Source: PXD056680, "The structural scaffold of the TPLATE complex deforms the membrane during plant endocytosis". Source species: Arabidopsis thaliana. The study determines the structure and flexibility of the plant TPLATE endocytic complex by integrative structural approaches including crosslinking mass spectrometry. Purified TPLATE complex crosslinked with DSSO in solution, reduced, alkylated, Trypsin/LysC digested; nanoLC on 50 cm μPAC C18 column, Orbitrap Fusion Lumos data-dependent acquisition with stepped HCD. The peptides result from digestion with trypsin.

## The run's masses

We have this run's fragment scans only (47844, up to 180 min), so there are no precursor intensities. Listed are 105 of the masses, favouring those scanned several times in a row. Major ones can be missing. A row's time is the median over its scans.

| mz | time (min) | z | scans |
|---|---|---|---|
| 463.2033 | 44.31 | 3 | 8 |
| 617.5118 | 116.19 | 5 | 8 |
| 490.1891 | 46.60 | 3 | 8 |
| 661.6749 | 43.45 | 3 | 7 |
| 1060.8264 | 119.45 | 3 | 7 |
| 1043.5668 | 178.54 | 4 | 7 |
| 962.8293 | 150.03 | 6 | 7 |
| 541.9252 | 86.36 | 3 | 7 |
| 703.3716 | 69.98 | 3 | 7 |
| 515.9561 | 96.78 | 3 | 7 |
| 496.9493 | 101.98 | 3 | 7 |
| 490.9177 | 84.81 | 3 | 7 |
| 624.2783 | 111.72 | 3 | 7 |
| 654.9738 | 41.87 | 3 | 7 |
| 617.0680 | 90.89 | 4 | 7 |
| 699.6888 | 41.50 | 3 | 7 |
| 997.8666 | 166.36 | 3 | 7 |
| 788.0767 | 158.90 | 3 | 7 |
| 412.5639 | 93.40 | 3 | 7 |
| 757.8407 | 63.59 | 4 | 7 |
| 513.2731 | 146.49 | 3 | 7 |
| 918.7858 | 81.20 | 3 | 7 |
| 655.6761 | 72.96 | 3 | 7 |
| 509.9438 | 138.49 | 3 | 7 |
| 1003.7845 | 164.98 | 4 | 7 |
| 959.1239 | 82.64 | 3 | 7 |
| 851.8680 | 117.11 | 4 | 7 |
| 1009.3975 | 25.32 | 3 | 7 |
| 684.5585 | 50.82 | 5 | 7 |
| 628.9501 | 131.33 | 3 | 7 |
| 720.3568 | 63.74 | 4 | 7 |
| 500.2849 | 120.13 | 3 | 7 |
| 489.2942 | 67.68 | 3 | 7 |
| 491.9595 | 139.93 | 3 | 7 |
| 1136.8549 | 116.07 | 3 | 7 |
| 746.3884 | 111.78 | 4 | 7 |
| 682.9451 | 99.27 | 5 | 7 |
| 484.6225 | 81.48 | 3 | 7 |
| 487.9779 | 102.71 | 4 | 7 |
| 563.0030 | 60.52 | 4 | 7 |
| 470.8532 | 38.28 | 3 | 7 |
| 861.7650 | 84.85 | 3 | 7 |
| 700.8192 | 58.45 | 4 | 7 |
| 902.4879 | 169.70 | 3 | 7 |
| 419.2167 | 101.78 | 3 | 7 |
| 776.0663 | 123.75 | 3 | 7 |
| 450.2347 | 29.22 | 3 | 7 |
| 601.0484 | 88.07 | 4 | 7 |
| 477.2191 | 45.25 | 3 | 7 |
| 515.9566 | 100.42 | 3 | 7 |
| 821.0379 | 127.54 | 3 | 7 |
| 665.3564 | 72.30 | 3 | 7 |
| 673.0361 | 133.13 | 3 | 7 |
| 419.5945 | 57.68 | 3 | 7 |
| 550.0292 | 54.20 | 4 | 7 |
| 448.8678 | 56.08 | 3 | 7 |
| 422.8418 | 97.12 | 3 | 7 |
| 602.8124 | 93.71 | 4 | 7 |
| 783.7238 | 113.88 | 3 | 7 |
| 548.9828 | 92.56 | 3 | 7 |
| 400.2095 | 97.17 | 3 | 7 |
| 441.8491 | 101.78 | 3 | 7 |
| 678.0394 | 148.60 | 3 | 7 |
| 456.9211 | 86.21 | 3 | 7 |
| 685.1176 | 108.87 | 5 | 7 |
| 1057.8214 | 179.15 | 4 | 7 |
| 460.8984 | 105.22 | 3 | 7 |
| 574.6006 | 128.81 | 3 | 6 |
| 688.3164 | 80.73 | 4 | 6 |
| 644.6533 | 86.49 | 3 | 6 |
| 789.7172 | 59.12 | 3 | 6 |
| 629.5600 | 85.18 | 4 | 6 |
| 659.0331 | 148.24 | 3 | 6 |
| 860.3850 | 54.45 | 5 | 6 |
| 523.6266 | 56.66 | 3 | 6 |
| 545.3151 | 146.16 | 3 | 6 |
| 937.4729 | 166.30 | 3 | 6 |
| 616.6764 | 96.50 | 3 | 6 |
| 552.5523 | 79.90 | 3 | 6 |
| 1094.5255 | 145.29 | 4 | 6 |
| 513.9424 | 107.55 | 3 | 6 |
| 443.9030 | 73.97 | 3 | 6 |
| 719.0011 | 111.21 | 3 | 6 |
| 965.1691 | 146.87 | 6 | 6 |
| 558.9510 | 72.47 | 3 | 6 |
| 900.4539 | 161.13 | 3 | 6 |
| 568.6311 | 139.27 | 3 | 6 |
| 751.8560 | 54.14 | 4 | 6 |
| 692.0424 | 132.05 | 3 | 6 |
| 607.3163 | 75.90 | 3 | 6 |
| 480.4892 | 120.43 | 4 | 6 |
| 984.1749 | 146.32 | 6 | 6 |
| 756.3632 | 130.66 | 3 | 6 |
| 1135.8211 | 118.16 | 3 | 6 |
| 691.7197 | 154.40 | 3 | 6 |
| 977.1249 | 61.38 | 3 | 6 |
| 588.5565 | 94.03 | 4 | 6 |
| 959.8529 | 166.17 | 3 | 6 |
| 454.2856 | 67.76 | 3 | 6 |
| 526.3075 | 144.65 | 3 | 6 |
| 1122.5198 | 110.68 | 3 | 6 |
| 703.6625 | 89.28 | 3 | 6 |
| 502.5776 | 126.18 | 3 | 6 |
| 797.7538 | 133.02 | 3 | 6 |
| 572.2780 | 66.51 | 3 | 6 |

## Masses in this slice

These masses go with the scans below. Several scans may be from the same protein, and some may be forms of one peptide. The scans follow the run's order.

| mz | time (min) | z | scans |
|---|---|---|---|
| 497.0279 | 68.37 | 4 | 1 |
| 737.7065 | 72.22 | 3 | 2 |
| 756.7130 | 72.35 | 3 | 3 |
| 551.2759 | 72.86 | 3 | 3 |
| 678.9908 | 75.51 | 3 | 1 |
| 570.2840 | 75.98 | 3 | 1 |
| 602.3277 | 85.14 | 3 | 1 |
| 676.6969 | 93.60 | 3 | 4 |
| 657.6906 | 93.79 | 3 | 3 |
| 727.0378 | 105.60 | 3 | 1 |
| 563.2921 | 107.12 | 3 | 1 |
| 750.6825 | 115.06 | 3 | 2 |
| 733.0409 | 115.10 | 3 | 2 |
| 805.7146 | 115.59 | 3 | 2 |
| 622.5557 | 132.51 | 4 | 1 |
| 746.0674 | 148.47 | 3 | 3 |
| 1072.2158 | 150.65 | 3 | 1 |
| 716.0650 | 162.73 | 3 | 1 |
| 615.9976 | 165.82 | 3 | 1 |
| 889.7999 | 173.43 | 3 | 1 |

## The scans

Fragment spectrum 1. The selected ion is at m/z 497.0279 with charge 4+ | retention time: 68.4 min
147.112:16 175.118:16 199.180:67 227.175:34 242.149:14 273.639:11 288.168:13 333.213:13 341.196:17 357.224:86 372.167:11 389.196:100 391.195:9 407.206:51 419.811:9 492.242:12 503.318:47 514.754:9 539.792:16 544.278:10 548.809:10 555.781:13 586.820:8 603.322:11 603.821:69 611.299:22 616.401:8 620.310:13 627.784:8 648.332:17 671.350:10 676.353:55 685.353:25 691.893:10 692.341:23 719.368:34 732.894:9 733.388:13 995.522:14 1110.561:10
Fragment ions: 147.112 [y1] | 333.213 [y3] | 503.318 [y5] | 616.401 [y6] | 586.820 [y10²⁺] | 691.893 [y12²⁺] | 407.206 [b3] | 603.322 [b5] | 539.792 [b9²⁺] | 603.821 [b10²⁺] | 685.353 [b11²⁺] | 389.196 [b3-H2O] | 676.353 [b11-H2O²⁺] | 732.894 [b12-H2O²⁺] | 733.388 [b12-NH3²⁺]
Best hit: SYRPVPLHQQYIGISVK (confidence 0.99)
Protein: DExH-box ATP-dependent RNA helicase DExH12 (BRR2A, Q9SYP1)

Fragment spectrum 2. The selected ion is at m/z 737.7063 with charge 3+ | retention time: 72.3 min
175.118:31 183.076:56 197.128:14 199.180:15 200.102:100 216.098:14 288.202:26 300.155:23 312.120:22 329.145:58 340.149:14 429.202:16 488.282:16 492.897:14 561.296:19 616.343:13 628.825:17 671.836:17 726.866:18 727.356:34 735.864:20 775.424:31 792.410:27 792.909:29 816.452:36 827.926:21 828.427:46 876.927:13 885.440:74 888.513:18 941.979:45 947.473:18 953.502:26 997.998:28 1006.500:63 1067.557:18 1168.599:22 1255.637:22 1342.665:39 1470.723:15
Fragment ions: 175.118 [y1] | 288.202 [y2] | 488.282 [y4] | 616.343 [y5] | 816.452 [y7] | 1067.557 [y9] | 1168.599 [y10] | 1255.637 [y11] | 1342.665 [y12] | 671.836 [y12²⁺] | 1470.723 [y13] | 735.864 [y13²⁺] | 792.410 [y14²⁺] | 827.926 [y15²⁺] | 885.440 [y16²⁺] | 941.979 [y17²⁺] | 1006.500 [y18²⁺] | 200.102 [b2] | 329.145 [b3] | 726.866 [y13-H2O²⁺] | 727.356 [y13-NH3²⁺] | 876.927 [y16-NH3²⁺] | 997.998 [y18-NH3²⁺] | 183.076 [b2-NH3] | 312.120 [b3-NH3] | 216.098 [internal QS] | 300.155 [internal IDA] | 792.909 [y14²⁺ iso1]
Best hit: AQEIDALQSSTNHSLQAELR (confidence 0.99)
Protein: DUF7725 domain-containing protein (Q9FJC2)

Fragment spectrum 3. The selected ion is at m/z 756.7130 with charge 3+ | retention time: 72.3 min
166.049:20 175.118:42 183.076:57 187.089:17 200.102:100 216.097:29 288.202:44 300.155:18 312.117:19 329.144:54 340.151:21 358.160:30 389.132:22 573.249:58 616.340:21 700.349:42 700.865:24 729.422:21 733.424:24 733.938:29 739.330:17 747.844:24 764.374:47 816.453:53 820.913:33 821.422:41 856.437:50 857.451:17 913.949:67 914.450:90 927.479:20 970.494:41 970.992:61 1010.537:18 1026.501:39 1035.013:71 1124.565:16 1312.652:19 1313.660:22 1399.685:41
Compared with scan 2, this peptide measures about 57.02 Da heavier. The peaks in common include scan 2's b2, b3, y1, y2, y5 and y7. Shifted by that mass, divided by the ion's charge: that scan's y9 to 1124.565, y11 to 1312.652, y12 to 1399.685, y12²⁺ to 700.349, y13²⁺ to 764.374.
Fragment ions: 175.118 [y1] | 288.202 [y2] | 616.340 [y5] | 729.422 [y6] | 816.453 [y7] | 1010.537 [y8] | 1124.565 [y9] | 1312.652 [y11] | 1399.685 [y12] | 700.349 [y12²⁺] | 764.374 [y13²⁺] | 820.913 [y14²⁺] | 856.437 [y15²⁺] | 913.949 [y16²⁺] | 970.494 [y17²⁺] | 1035.013 [y18²⁺] | 200.102 [b2] | 329.144 [b3] | 300.155 [y5-NH3²⁺] | 1026.501 [y18-NH3²⁺] | 183.076 [b2-NH3] | 312.117 [b3-NH3] | 216.097 [internal QS] | 340.151 [internal EID-H2O] | 358.160 [internal EID] | 821.422 [y14²⁺ iso1] | 914.450 [y16²⁺ iso1] | 970.992 [y17²⁺ iso1] | 1313.660 [y11 iso1]
Best hit: AQEIDALQSSTNH[Carbamidomethyl]SLQAELR (confidence 0.90)
Protein: DUF7725 domain-containing protein (Q9FJC2)

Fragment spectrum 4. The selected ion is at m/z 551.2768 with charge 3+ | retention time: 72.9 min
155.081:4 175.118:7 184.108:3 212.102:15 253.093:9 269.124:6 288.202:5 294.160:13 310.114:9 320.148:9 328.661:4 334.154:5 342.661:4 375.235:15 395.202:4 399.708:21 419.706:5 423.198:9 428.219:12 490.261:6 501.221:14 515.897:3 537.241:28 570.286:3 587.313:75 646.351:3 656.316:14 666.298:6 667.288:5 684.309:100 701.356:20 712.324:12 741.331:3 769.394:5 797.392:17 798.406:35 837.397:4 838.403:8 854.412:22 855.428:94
Fragment ions: 175.118 [y1] | 288.202 [y2] | 375.235 [y3] | 490.261 [y4] | 587.313 [y5] | 294.160 [y5²⁺] | 701.356 [y6] | 798.406 [y7] | 399.708 [y7²⁺] | 855.428 [y8] | 428.219 [y8²⁺] | 253.093 [b2] | 310.114 [b3] | 423.198 [b4] | 212.102 [b4²⁺] | 537.241 [b5] | 269.124 [b5²⁺] | 684.309 [b6] | 342.661 [b6²⁺] | 797.392 [b7] | 854.412 [b8] | 570.286 [y5-NH3] | 838.403 [y8-NH3] | 419.706 [y8-NH3²⁺] | 666.298 [b6-H2O] | 667.288 [b6-NH3] | 395.202 [a4] | 656.316 [a6] | 769.394 [a7] | 155.081 [internal GP]
Best hit: DHGINFIGPNPDSIR (confidence 0.99)
Protein: Biotin carboxylase, chloroplastic (CAC2, O04983)

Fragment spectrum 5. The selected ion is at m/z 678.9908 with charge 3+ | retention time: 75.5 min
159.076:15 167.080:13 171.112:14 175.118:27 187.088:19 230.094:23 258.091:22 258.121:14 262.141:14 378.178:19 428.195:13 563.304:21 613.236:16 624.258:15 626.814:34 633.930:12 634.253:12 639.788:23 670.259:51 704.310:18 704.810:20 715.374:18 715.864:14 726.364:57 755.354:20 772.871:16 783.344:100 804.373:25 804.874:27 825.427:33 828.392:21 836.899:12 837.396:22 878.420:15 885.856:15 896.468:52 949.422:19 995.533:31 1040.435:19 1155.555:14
Fragment ions: 262.141 [y2] | 563.304 [y5] | 726.364 [y6] | 825.427 [y7] | 896.468 [y8] | 995.533 [y9] | 1155.555 [y10] | 626.814 [y11²⁺] | 613.236 [b5] | 670.259 [b6] | 783.344 [b7] | 1040.435 [b9] | 878.420 [b16-H2O²⁺] | 171.112 [internal GI] | 230.094 [internal PC[Carbamidomethyl]-CO] | 258.091 [internal PC[Carbamidomethyl]] | 428.195 [internal GIPC[Carbamidomethyl]]
Best hit: [Carbamyl]-TAHEMGIPC[Carbamidomethyl]VAVYSTIDK (confidence 0.75); else anything else (confidence 0.25)
Protein: Biotin carboxylase, chloroplastic (CAC2, O04983), if the peptide is right

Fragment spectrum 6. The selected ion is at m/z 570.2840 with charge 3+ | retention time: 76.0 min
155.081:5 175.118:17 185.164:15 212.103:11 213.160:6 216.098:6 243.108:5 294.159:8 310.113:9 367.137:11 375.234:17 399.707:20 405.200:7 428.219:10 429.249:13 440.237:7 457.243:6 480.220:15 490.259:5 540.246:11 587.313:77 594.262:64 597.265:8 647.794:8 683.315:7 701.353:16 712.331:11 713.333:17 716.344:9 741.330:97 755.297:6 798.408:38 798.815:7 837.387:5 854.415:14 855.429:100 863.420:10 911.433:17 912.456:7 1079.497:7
Fragment ions: 175.118 [y1] | 375.234 [y3] | 490.259 [y4] | 587.313 [y5] | 294.159 [y5²⁺] | 701.353 [y6] | 798.408 [y7] | 399.707 [y7²⁺] | 855.429 [y8] | 428.219 [y8²⁺] | 310.113 [b2] | 367.137 [b3] | 480.220 [b4] | 594.262 [b5] | 741.330 [b6] | 854.415 [b7] | 911.433 [b8] | 837.387 [b7-NH3] | 713.333 [a6] | 155.081 [internal GP] | 212.103 [internal PN]
Best hit: DH[Carbamidomethyl]GINFIGPNPDSIR (confidence 0.40); else [Carbamidomethyl]-DHGINFIGPNPDSIR (confidence 0.30); else anything else (confidence 0.30)
Protein: Biotin carboxylase, chloroplastic (CAC2, O04983), if the peptide is right

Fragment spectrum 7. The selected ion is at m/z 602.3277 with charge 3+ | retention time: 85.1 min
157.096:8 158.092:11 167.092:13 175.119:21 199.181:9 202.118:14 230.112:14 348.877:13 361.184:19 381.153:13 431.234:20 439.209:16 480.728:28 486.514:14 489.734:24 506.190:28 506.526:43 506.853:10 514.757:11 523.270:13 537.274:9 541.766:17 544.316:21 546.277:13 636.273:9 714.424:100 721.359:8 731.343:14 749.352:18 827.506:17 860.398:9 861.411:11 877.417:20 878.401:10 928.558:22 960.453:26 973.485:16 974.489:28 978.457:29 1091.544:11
Fragment ions: 175.119 [y1] | 431.234 [y3] | 544.316 [y4] | 714.424 [y6] | 827.506 [y7] | 928.558 [y8] | 381.153 [b3] | 636.273 [b6] | 749.352 [b7] | 877.417 [b8] | 439.209 [b8²⁺] | 978.457 [b9] | 489.734 [b9²⁺] | 1091.544 [b10] | 546.277 [b10²⁺] | 158.092 [y1-NH3] | 731.343 [b7-H2O] | 860.398 [b8-NH3] | 960.453 [b9-H2O] | 480.728 [b9-H2O²⁺] | 537.274 [b10-H2O²⁺] | 721.359 [a7] | 202.118 [internal QT-CO] | 230.112 [internal QT]
Best hit: GEH[Carbamidomethyl]PASLQTLLGIQQR (confidence 0.45); else [Carbamidomethyl]-GEHPASLQTLLGIQQR (confidence 0.20); else GE[Carbamidomethyl]HPASLQTLLGIQQR (confidence 0.10); else anything else (confidence 0.25)
Protein: Chorismate synthase (CBE1, Q56YR0), if the peptide is right

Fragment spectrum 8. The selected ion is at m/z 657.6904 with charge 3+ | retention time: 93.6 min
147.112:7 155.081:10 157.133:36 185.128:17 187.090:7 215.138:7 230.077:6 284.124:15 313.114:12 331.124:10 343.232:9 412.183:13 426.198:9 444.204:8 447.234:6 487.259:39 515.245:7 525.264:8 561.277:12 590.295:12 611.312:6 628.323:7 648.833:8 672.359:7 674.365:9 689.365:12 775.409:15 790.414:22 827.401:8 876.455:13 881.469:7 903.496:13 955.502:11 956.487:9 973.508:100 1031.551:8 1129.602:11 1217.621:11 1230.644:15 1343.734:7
Fragment ions: 147.112 [y1] | 447.234 [y3] | 561.277 [y4] | 674.365 [y5] | 775.409 [y6] | 876.455 [y7] | 973.508 [y8] | 487.259 [y8²⁺] | 1129.602 [y10] | 1230.644 [y11] | 1343.734 [y12] | 185.128 [b2] | 515.245 [b5] | 628.323 [b6] | 955.502 [y8-H2O] | 956.487 [y8-NH3] | 881.469 [b9-H2O] | 157.133 [a2] | 215.138 [internal TI] | 230.077 [internal ND] | 313.114 [internal NDT-H2O] | 331.124 [internal NDT]
Best hit: ALNDTIITGVPTTINYHK (confidence 0.99)
Protein: Biotin carboxylase, chloroplastic (CAC2, O04983)

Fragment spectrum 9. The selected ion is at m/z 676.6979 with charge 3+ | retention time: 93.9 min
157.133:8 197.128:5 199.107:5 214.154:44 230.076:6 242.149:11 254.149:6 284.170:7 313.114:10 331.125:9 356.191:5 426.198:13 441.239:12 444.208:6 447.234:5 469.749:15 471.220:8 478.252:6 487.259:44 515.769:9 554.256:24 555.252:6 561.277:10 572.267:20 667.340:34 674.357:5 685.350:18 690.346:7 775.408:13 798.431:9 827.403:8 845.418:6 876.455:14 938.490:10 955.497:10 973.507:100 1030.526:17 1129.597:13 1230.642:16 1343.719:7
Against scan 8, the neutral mass is about 57.02 Da heavier. The peaks in common include that scan's y5, y6, y7, y8, y8²⁺, y10, y11 and y12. Shifted by that mass: that scan's b2 to 242.149, b5 to 572.267, b6 to 685.350.
Fragment ions: 284.170 [y2] | 447.234 [y3] | 561.277 [y4] | 674.357 [y5] | 775.408 [y6] | 876.455 [y7] | 973.507 [y8] | 487.259 [y8²⁺] | 1129.597 [y10] | 1230.642 [y11] | 1343.719 [y12] | 242.149 [b2] | 356.191 [b3] | 471.220 [b4] | 572.267 [b5] | 685.350 [b6] | 798.431 [b7] | 955.497 [y8-H2O] | 478.252 [y8-H2O²⁺] | 554.256 [b5-H2O] | 667.340 [b6-H2O] | 938.490 [b9-H2O] | 214.154 [a2] | 197.128 [internal VP] | 199.107 [internal PT] | 230.076 [internal ND] | 254.149 [internal GVP] | 313.114 [internal NDT-H2O] | 331.125 [internal NDT] | 444.208 [internal LNDT] | 690.346 [internal PTTINY]
Best hit: [Carbamidomethyl]-ALNDTIITGVPTTINYHK (confidence 0.75); else anything else (confidence 0.25)
Protein: Biotin carboxylase, chloroplastic (CAC2, O04983), if the peptide is right

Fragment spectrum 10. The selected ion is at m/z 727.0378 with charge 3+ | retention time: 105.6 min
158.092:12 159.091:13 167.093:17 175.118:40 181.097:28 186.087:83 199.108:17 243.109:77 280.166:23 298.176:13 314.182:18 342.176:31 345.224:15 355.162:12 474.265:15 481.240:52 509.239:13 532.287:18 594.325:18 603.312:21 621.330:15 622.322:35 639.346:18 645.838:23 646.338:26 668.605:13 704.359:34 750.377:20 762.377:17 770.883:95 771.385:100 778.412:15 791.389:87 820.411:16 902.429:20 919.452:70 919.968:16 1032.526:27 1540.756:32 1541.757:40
Fragment ions: 175.118 [y1] | 345.224 [y3] | 474.265 [y4] | 603.312 [y5] | 704.359 [y6] | 791.389 [y7] | 919.452 [y8] | 1032.526 [y9] | 1540.756 [y15] | 770.883 [y15²⁺] | 820.411 [y16²⁺] | 646.338 [y19³⁺] | 186.087 [b2] | 243.109 [b3] | 342.176 [b4] | 639.346 [b7] | 762.377 [y15-NH3²⁺] | 621.330 [b7-H2O] | 622.322 [b7-NH3] | 158.092 [a2] | 314.182 [a4] | 181.097 [internal PT-H2O] | 199.108 [internal PT] | 280.166 [internal VPT-H2O] | 298.176 [internal VPT] | 355.162 [internal SD[Dehydrated]GL] | 771.385 [y15²⁺ iso1] | 1541.757 [y15 iso1]
Best hit: NAGVPTVPGSD[Dehydrated]GLLQSTEEAVR (confidence 0.60); else NAGVPTVPGS[Dehydrated]DGLLQSTEEAVR (confidence 0.25); else anything else (confidence 0.15)
Protein: Biotin carboxylase, chloroplastic (CAC2, O04983)

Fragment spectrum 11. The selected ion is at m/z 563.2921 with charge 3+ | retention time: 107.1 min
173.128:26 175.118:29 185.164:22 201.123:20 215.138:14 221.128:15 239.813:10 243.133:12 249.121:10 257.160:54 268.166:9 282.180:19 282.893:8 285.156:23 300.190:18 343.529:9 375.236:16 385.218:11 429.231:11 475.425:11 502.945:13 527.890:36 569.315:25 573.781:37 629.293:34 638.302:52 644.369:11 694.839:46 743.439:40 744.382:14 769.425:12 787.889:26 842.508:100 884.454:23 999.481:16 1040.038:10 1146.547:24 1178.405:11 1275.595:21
Fragment ions: 175.118 [y1] | 375.236 [y3] | 569.315 [y4] | 285.156 [y4²⁺] | 769.425 [y6] | 385.218 [y6²⁺] | 884.454 [y7] | 999.481 [y8] | 1146.547 [y9] | 573.781 [y9²⁺] | 1275.595 [y10] | 638.302 [y10²⁺] | 694.839 [y11²⁺] | 744.382 [y12²⁺] | 787.889 [y13²⁺] | 201.123 [b2] | 300.190 [b3] | 629.293 [y10-H2O²⁺] | 282.180 [b3-H2O] | 173.128 [a2] | 215.138 [internal LE-CO] | 243.133 [internal LE] | 429.231 [internal SVLE]
Best hit: ISVLEFDDSIH[Carbamidomethyl]SLR (confidence 0.90)
Protein: Cleavage and polyadenylation specificity factor subunit 1 (CPSF160, Q9FGR0)

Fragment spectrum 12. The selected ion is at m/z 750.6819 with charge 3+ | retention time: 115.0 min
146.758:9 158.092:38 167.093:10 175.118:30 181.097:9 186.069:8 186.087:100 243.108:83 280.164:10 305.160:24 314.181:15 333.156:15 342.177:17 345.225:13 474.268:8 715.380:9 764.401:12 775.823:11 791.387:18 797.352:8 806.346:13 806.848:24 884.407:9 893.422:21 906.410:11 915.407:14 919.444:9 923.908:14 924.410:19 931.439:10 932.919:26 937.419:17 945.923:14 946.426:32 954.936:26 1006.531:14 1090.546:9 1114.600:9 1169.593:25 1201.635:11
Fragment ions: 175.118 [y1] | 345.225 [y3] | 474.268 [y4] | 791.387 [y7] | 919.444 [y8] | 806.346 [y15²⁺] | 906.410 [y17²⁺] | 954.936 [y18²⁺] | 186.087 [b2] | 243.108 [b3] | 342.177 [b4] | 945.923 [y18-H2O²⁺] | 946.426 [y18-NH3²⁺] | 158.092 [a2] | 314.181 [a4] | 806.848 [y15²⁺ iso1]
Best hit: NAGVPTVPGSDGLLQSTEEAVR with an iron(III) ion in place of three protons (+52.911 Da) (unlocalised) (confidence 0.40); else anything else (confidence 0.60)
Protein: Biotin carboxylase, chloroplastic (CAC2, O04983), if the peptide is right

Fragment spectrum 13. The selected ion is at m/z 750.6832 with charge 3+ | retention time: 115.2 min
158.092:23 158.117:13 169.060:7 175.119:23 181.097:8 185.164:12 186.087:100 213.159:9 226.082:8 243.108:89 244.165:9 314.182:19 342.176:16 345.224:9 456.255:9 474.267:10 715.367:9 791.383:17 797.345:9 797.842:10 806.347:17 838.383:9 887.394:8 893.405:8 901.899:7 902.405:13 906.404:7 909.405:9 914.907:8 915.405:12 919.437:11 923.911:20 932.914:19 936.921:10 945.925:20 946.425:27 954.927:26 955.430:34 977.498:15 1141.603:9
Fragment ions: 175.119 [y1] | 345.224 [y3] | 474.267 [y4] | 791.383 [y7] | 919.437 [y8] | 806.347 [y15²⁺] | 906.404 [y17²⁺] | 954.927 [y18²⁺] | 186.087 [b2] | 243.108 [b3] | 342.176 [b4] | 456.255 [y4-H2O] | 797.345 [y15-H2O²⁺] | 945.925 [y18-H2O²⁺] | 169.060 [b2-NH3] | 226.082 [b3-NH3] | 158.092 [a2] | 314.182 [a4] | 797.842 [y15-H2O²⁺ iso1] | 946.425 [y18-H2O²⁺ iso1] | 955.430 [y18²⁺ iso1]
Best hit: NAGVPTVPGSDGLLQSTEEAVR plus an iron(III) ion in place of three protons (+52.911 Da), site not determined (confidence 0.40); else anything else (confidence 0.60)
Protein: Biotin carboxylase, chloroplastic (CAC2, O04983), if the peptide is right

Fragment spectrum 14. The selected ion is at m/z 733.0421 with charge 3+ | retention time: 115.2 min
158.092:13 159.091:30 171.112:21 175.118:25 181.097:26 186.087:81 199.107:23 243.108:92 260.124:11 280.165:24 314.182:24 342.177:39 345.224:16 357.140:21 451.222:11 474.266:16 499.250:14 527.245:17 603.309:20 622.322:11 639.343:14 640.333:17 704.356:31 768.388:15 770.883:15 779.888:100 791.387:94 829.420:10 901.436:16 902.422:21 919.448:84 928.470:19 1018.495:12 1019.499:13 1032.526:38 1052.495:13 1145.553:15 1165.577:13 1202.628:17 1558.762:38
Fragment ions: 175.118 [y1] | 345.224 [y3] | 474.266 [y4] | 603.309 [y5] | 704.356 [y6] | 791.387 [y7] | 919.448 [y8] | 1032.526 [y9] | 1202.628 [y11] | 1558.762 [y15] | 779.888 [y15²⁺] | 829.420 [y16²⁺] | 928.470 [y18²⁺] | 186.087 [b2] | 243.108 [b3] | 342.177 [b4] | 639.343 [b7] | 1052.495 [b12] | 1165.577 [b13] | 901.436 [y8-H2O] | 902.422 [y8-NH3] | 451.222 [y8-H2O²⁺] | 770.883 [y15-H2O²⁺] | 622.322 [b7-NH3] | 158.092 [a2] | 314.182 [a4] | 171.112 [internal GL] | 181.097 [internal PT-H2O] | 199.107 [internal PT] | 357.140 [internal PGSD] | 527.245 [internal PGSDGL]
Best hit: NAGVPTVPGSDGLLQSTEEAVR (confidence 0.99)
Protein: Biotin carboxylase, chloroplastic (CAC2, O04983)

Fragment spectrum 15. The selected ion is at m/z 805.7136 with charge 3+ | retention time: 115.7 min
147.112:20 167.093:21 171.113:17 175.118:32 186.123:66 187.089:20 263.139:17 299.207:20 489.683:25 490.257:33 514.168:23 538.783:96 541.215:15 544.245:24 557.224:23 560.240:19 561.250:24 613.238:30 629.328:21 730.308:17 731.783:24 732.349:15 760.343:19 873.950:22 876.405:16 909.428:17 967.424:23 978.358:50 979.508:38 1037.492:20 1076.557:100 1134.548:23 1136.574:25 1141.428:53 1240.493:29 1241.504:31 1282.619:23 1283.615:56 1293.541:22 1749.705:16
Fragment ions: 147.112 [y1] | 979.508 [y9] | 490.257 [y9²⁺] | 1076.557 [y10] | 538.783 [y10²⁺] | 514.168 [b4] | 613.238 [b5] | 978.358 [b8] | 489.683 [b8²⁺] | 1141.428 [b9] | 1240.493 [b10] | 186.123 [y2-H2O] | 299.207 [y3-H2O] | 171.113 [internal LG] | 263.139 [internal VY] | 1241.504 [b10 iso1]
Best hit: [Carbamyl]-MDSHVYSDYVVPPSYDSLLGK (confidence 0.35); else anything else (confidence 0.65)
Protein: Biotin carboxylase, chloroplastic (CAC2, O04983), if the peptide is right

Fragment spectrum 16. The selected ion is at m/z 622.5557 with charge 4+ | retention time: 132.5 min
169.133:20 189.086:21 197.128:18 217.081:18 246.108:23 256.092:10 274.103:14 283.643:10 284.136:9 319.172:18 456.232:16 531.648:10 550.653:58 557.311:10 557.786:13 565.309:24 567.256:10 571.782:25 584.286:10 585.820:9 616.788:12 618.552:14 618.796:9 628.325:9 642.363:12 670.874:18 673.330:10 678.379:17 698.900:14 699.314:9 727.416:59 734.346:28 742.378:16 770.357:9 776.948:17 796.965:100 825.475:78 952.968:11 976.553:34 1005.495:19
Fragment ions: 319.172 [y3] | 456.232 [y4] | 584.286 [y5] | 699.314 [y6] | 770.357 [y7] | 567.256 [y10²⁺] | 616.788 [y11²⁺] | 673.330 [y12²⁺] | 734.346 [b6] | 1005.495 [b9] | 571.782 [b10²⁺] | 628.325 [b11²⁺] | 742.378 [b13²⁺] | 283.643 [y5-H2O²⁺] | 284.136 [y5-NH3²⁺] | 256.092 [internal SAD-H2O] | 274.103 [internal SAD]
Best hit: RFDLSDITGHIVEFSADQHGSR (confidence 0.99)
Protein: Pumilio homolog 6, chloroplastic (APUM6, Q9C5E7)

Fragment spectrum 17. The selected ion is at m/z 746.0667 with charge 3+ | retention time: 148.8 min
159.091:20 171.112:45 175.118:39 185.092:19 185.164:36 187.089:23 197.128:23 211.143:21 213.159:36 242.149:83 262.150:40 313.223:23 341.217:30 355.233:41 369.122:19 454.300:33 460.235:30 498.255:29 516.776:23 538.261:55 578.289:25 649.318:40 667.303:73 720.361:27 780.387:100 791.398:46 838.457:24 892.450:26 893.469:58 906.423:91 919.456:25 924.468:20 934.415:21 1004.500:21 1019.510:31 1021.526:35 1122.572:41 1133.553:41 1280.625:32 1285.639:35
Fragment ions: 175.118 [y1] | 262.150 [y2] | 538.261 [y4] | 667.303 [y5] | 780.387 [y6] | 893.469 [y7] | 1021.526 [y8] | 1122.572 [y9] | 1285.639 [y10] | 171.112 [b2] | 242.149 [b3] | 341.217 [b4] | 454.300 [b5] | 838.457 [b9] | 1004.500 [y8-NH3] | 313.223 [a4] | 185.164 [internal VL-CO] | 211.143 [internal LP] | 213.159 [internal VL] | 355.233 [internal QLL] | 498.255 [internal PESAL]
Best hit: VAAVLPESALYTQLLEFESR (confidence 0.99)
Protein: At3g01890 (SWP73A, Q147F4)

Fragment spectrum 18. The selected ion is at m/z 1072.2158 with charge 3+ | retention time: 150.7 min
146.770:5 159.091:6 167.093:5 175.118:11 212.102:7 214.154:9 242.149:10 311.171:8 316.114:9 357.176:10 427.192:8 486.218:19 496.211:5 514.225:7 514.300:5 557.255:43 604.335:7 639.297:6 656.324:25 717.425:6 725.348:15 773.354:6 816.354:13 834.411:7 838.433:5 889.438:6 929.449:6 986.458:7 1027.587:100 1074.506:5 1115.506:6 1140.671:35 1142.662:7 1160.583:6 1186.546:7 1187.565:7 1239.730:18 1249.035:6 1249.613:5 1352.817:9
Fragment ions: 175.118 [y1] | 604.335 [y6] | 717.425 [y7] | 1027.587 [y10] | 514.300 [y10²⁺] | 1140.671 [y11] | 1239.730 [y12] | 1352.817 [y13] | 242.149 [b2] | 357.176 [b3] | 486.218 [b4] | 557.255 [b5] | 656.324 [b6] | 816.354 [b7] | 929.449 [b8] | 986.458 [b9] | 1115.506 [b10] | 1186.546 [b11] | 214.154 [a2] | 212.102 [internal PN] | 311.171 [internal PNV] | 316.114 [internal ADE] | 427.192 [internal PSNQ] | 514.225 [internal PSNQS]
Best hit: [Carbamidomethyl]-LADEAVC[Carbamidomethyl]IGEAPSNQSYLVIPNVLSAAISR (confidence 0.75); else anything else (confidence 0.25)
Protein: Biotin carboxylase, chloroplastic (CAC2, O04983), if the peptide is right

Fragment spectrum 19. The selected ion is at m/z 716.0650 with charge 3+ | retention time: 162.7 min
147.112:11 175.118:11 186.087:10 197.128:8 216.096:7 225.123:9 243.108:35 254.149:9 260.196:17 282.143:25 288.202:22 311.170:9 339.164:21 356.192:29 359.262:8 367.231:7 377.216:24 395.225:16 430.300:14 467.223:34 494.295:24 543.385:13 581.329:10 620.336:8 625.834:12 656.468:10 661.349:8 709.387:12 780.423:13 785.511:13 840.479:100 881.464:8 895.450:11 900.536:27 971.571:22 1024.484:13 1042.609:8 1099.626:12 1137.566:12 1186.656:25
Fragment ions: 147.112 [y1] | 260.196 [y2] | 359.262 [y3] | 430.300 [y4] | 543.385 [y5] | 656.468 [y6] | 785.511 [y7] | 900.536 [y8] | 971.571 [y9] | 1042.609 [y10] | 1099.626 [y11] | 1186.656 [y12] | 840.479 [y17²⁺] | 225.123 [b2] | 282.143 [b3] | 339.164 [b4] | 467.223 [b5] | 197.128 [a2] | 254.149 [a3] | 311.170 [a4] | 186.087 [internal GQ] | 216.096 [internal SGA] | 243.108 [internal GGQ] | 356.192 [internal LGGQ] | 395.225 [internal PPSI] | 494.295 [internal PPSIV] | 581.329 [internal PPSIVS]
Best hit: [Gln->pyro-Glu]-QLGGQPPSIVSGAADEILAVLK (confidence 0.99)
Protein: DExH-box ATP-dependent RNA helicase DExH12 (BRR2A, Q9SYP1)

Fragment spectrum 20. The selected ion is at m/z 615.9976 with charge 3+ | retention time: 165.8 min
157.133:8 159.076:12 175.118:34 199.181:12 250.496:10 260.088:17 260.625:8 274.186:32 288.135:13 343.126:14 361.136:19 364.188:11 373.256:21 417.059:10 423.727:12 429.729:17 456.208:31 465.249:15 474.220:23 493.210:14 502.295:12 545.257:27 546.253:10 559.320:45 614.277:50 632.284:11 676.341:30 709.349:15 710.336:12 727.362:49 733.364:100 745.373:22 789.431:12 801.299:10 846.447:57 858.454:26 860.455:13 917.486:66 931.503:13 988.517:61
Fragment ions: no assignments
Best hit: none found

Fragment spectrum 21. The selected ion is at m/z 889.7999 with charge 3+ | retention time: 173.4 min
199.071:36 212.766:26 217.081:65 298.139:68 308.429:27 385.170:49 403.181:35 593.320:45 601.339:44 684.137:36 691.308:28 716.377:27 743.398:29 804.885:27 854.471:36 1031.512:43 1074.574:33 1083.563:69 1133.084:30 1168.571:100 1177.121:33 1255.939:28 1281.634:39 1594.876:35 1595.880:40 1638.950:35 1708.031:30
Fragment ions: 601.339 [y5] | 716.377 [y6] | 1031.512 [y9] | 1168.571 [y10] | 1281.634 [y11] | 1594.876 [y14] | 854.471 [y15²⁺] | 1083.563 [y19²⁺] | 217.081 [b2] | 403.181 [b4] | 1074.574 [y19-H2O²⁺] | 199.071 [b2-H2O] | 298.139 [b3-H2O] | 385.170 [b4-H2O] | 1595.880 [y14 iso1]
Best hit: DTVSVSEEILSLLIHSVEDIAQNR (confidence 0.90)
Protein: Mediator of RNA polymerase II transcription subunit 33A (MED33A, Q9LUG9)

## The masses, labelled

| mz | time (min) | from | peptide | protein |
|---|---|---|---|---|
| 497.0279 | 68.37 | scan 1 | SYRPVPLHQQYIGISVK | BRR2A |
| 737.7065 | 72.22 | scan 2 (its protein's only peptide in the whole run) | AQEIDALQSSTNHSLQAELR | DUF7725 domain-containing protein (Q9FJC2) (rests on one peptide) |
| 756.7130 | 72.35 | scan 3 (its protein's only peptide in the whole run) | AQEIDALQSSTNH[Carbamidomethyl]SLQAELR | DUF7725 domain-containing protein (Q9FJC2) (rests on one peptide) |
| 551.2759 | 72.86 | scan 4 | DHGINFIGPNPDSIR | CAC2 |
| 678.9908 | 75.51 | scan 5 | [Carbamyl]-TAHEMGIPC[Carbamidomethyl]VAVYSTIDK (uncertain) | CAC2, if the peptide is right |
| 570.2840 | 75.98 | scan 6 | DH[Carbamidomethyl]GINFIGPNPDSIR (only a guess) | CAC2, if the peptide is right |
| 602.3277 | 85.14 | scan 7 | GEH[Carbamidomethyl]PASLQTLLGIQQR (only a guess) | CBE1, if the peptide is right |
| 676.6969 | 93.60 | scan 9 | [Carbamidomethyl]-ALNDTIITGVPTTINYHK (uncertain) | CAC2, if the peptide is right |
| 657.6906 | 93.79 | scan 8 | ALNDTIITGVPTTINYHK | CAC2 |
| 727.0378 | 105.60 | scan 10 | NAGVPTVPGSD[Dehydrated]GLLQSTEEAVR (site uncertain) | CAC2 |
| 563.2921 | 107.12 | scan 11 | ISVLEFDDSIH[Carbamidomethyl]SLR | CPSF160 |
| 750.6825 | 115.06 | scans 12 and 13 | NAGVPTVPGSDGLLQSTEEAVR, carrying an iron(III) ion in place of three protons (+52.911 Da) at an undetermined site (only a guess) | CAC2, if the peptide is right |
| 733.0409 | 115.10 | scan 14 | NAGVPTVPGSDGLLQSTEEAVR | CAC2 |
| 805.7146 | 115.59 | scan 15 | [Carbamyl]-MDSHVYSDYVVPPSYDSLLGK (only a guess) | CAC2, if the peptide is right |
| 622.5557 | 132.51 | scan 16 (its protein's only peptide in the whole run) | RFDLSDITGHIVEFSADQHGSR | APUM6 (rests on one peptide) |
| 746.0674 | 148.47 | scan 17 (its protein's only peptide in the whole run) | VAAVLPESALYTQLLEFESR | SWP73A (rests on one peptide) |
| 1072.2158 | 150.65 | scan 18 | [Carbamidomethyl]-LADEAVC[Carbamidomethyl]IGEAPSNQSYLVIPNVLSAAISR (uncertain) | CAC2, if the peptide is right |
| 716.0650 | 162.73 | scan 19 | [Gln->pyro-Glu]-QLGGQPPSIVSGAADEILAVLK | BRR2A |
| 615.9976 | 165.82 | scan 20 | unlabelled | - |
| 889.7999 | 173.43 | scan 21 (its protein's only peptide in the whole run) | DTVSVSEEILSLLIHSVEDIAQNR | MED33A (rests on one peptide) |

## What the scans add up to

- Scans 1 and 19: 2 peptides of DExH-box ATP-dependent RNA helicase DExH12 (BRR2A, Q9SYP1). These scans cover residues 131-152 and 703-719 of its 2171 residues.
- Scans 4, 8, 10 and 14: 3 peptides of Biotin carboxylase, chloroplastic (CAC2, O04983). These scans cover residues 169-183, 197-218 and 478-495 of its 537 residues. Scans 5, 6, 9, 12, 13, 15 and 18 may belong here too.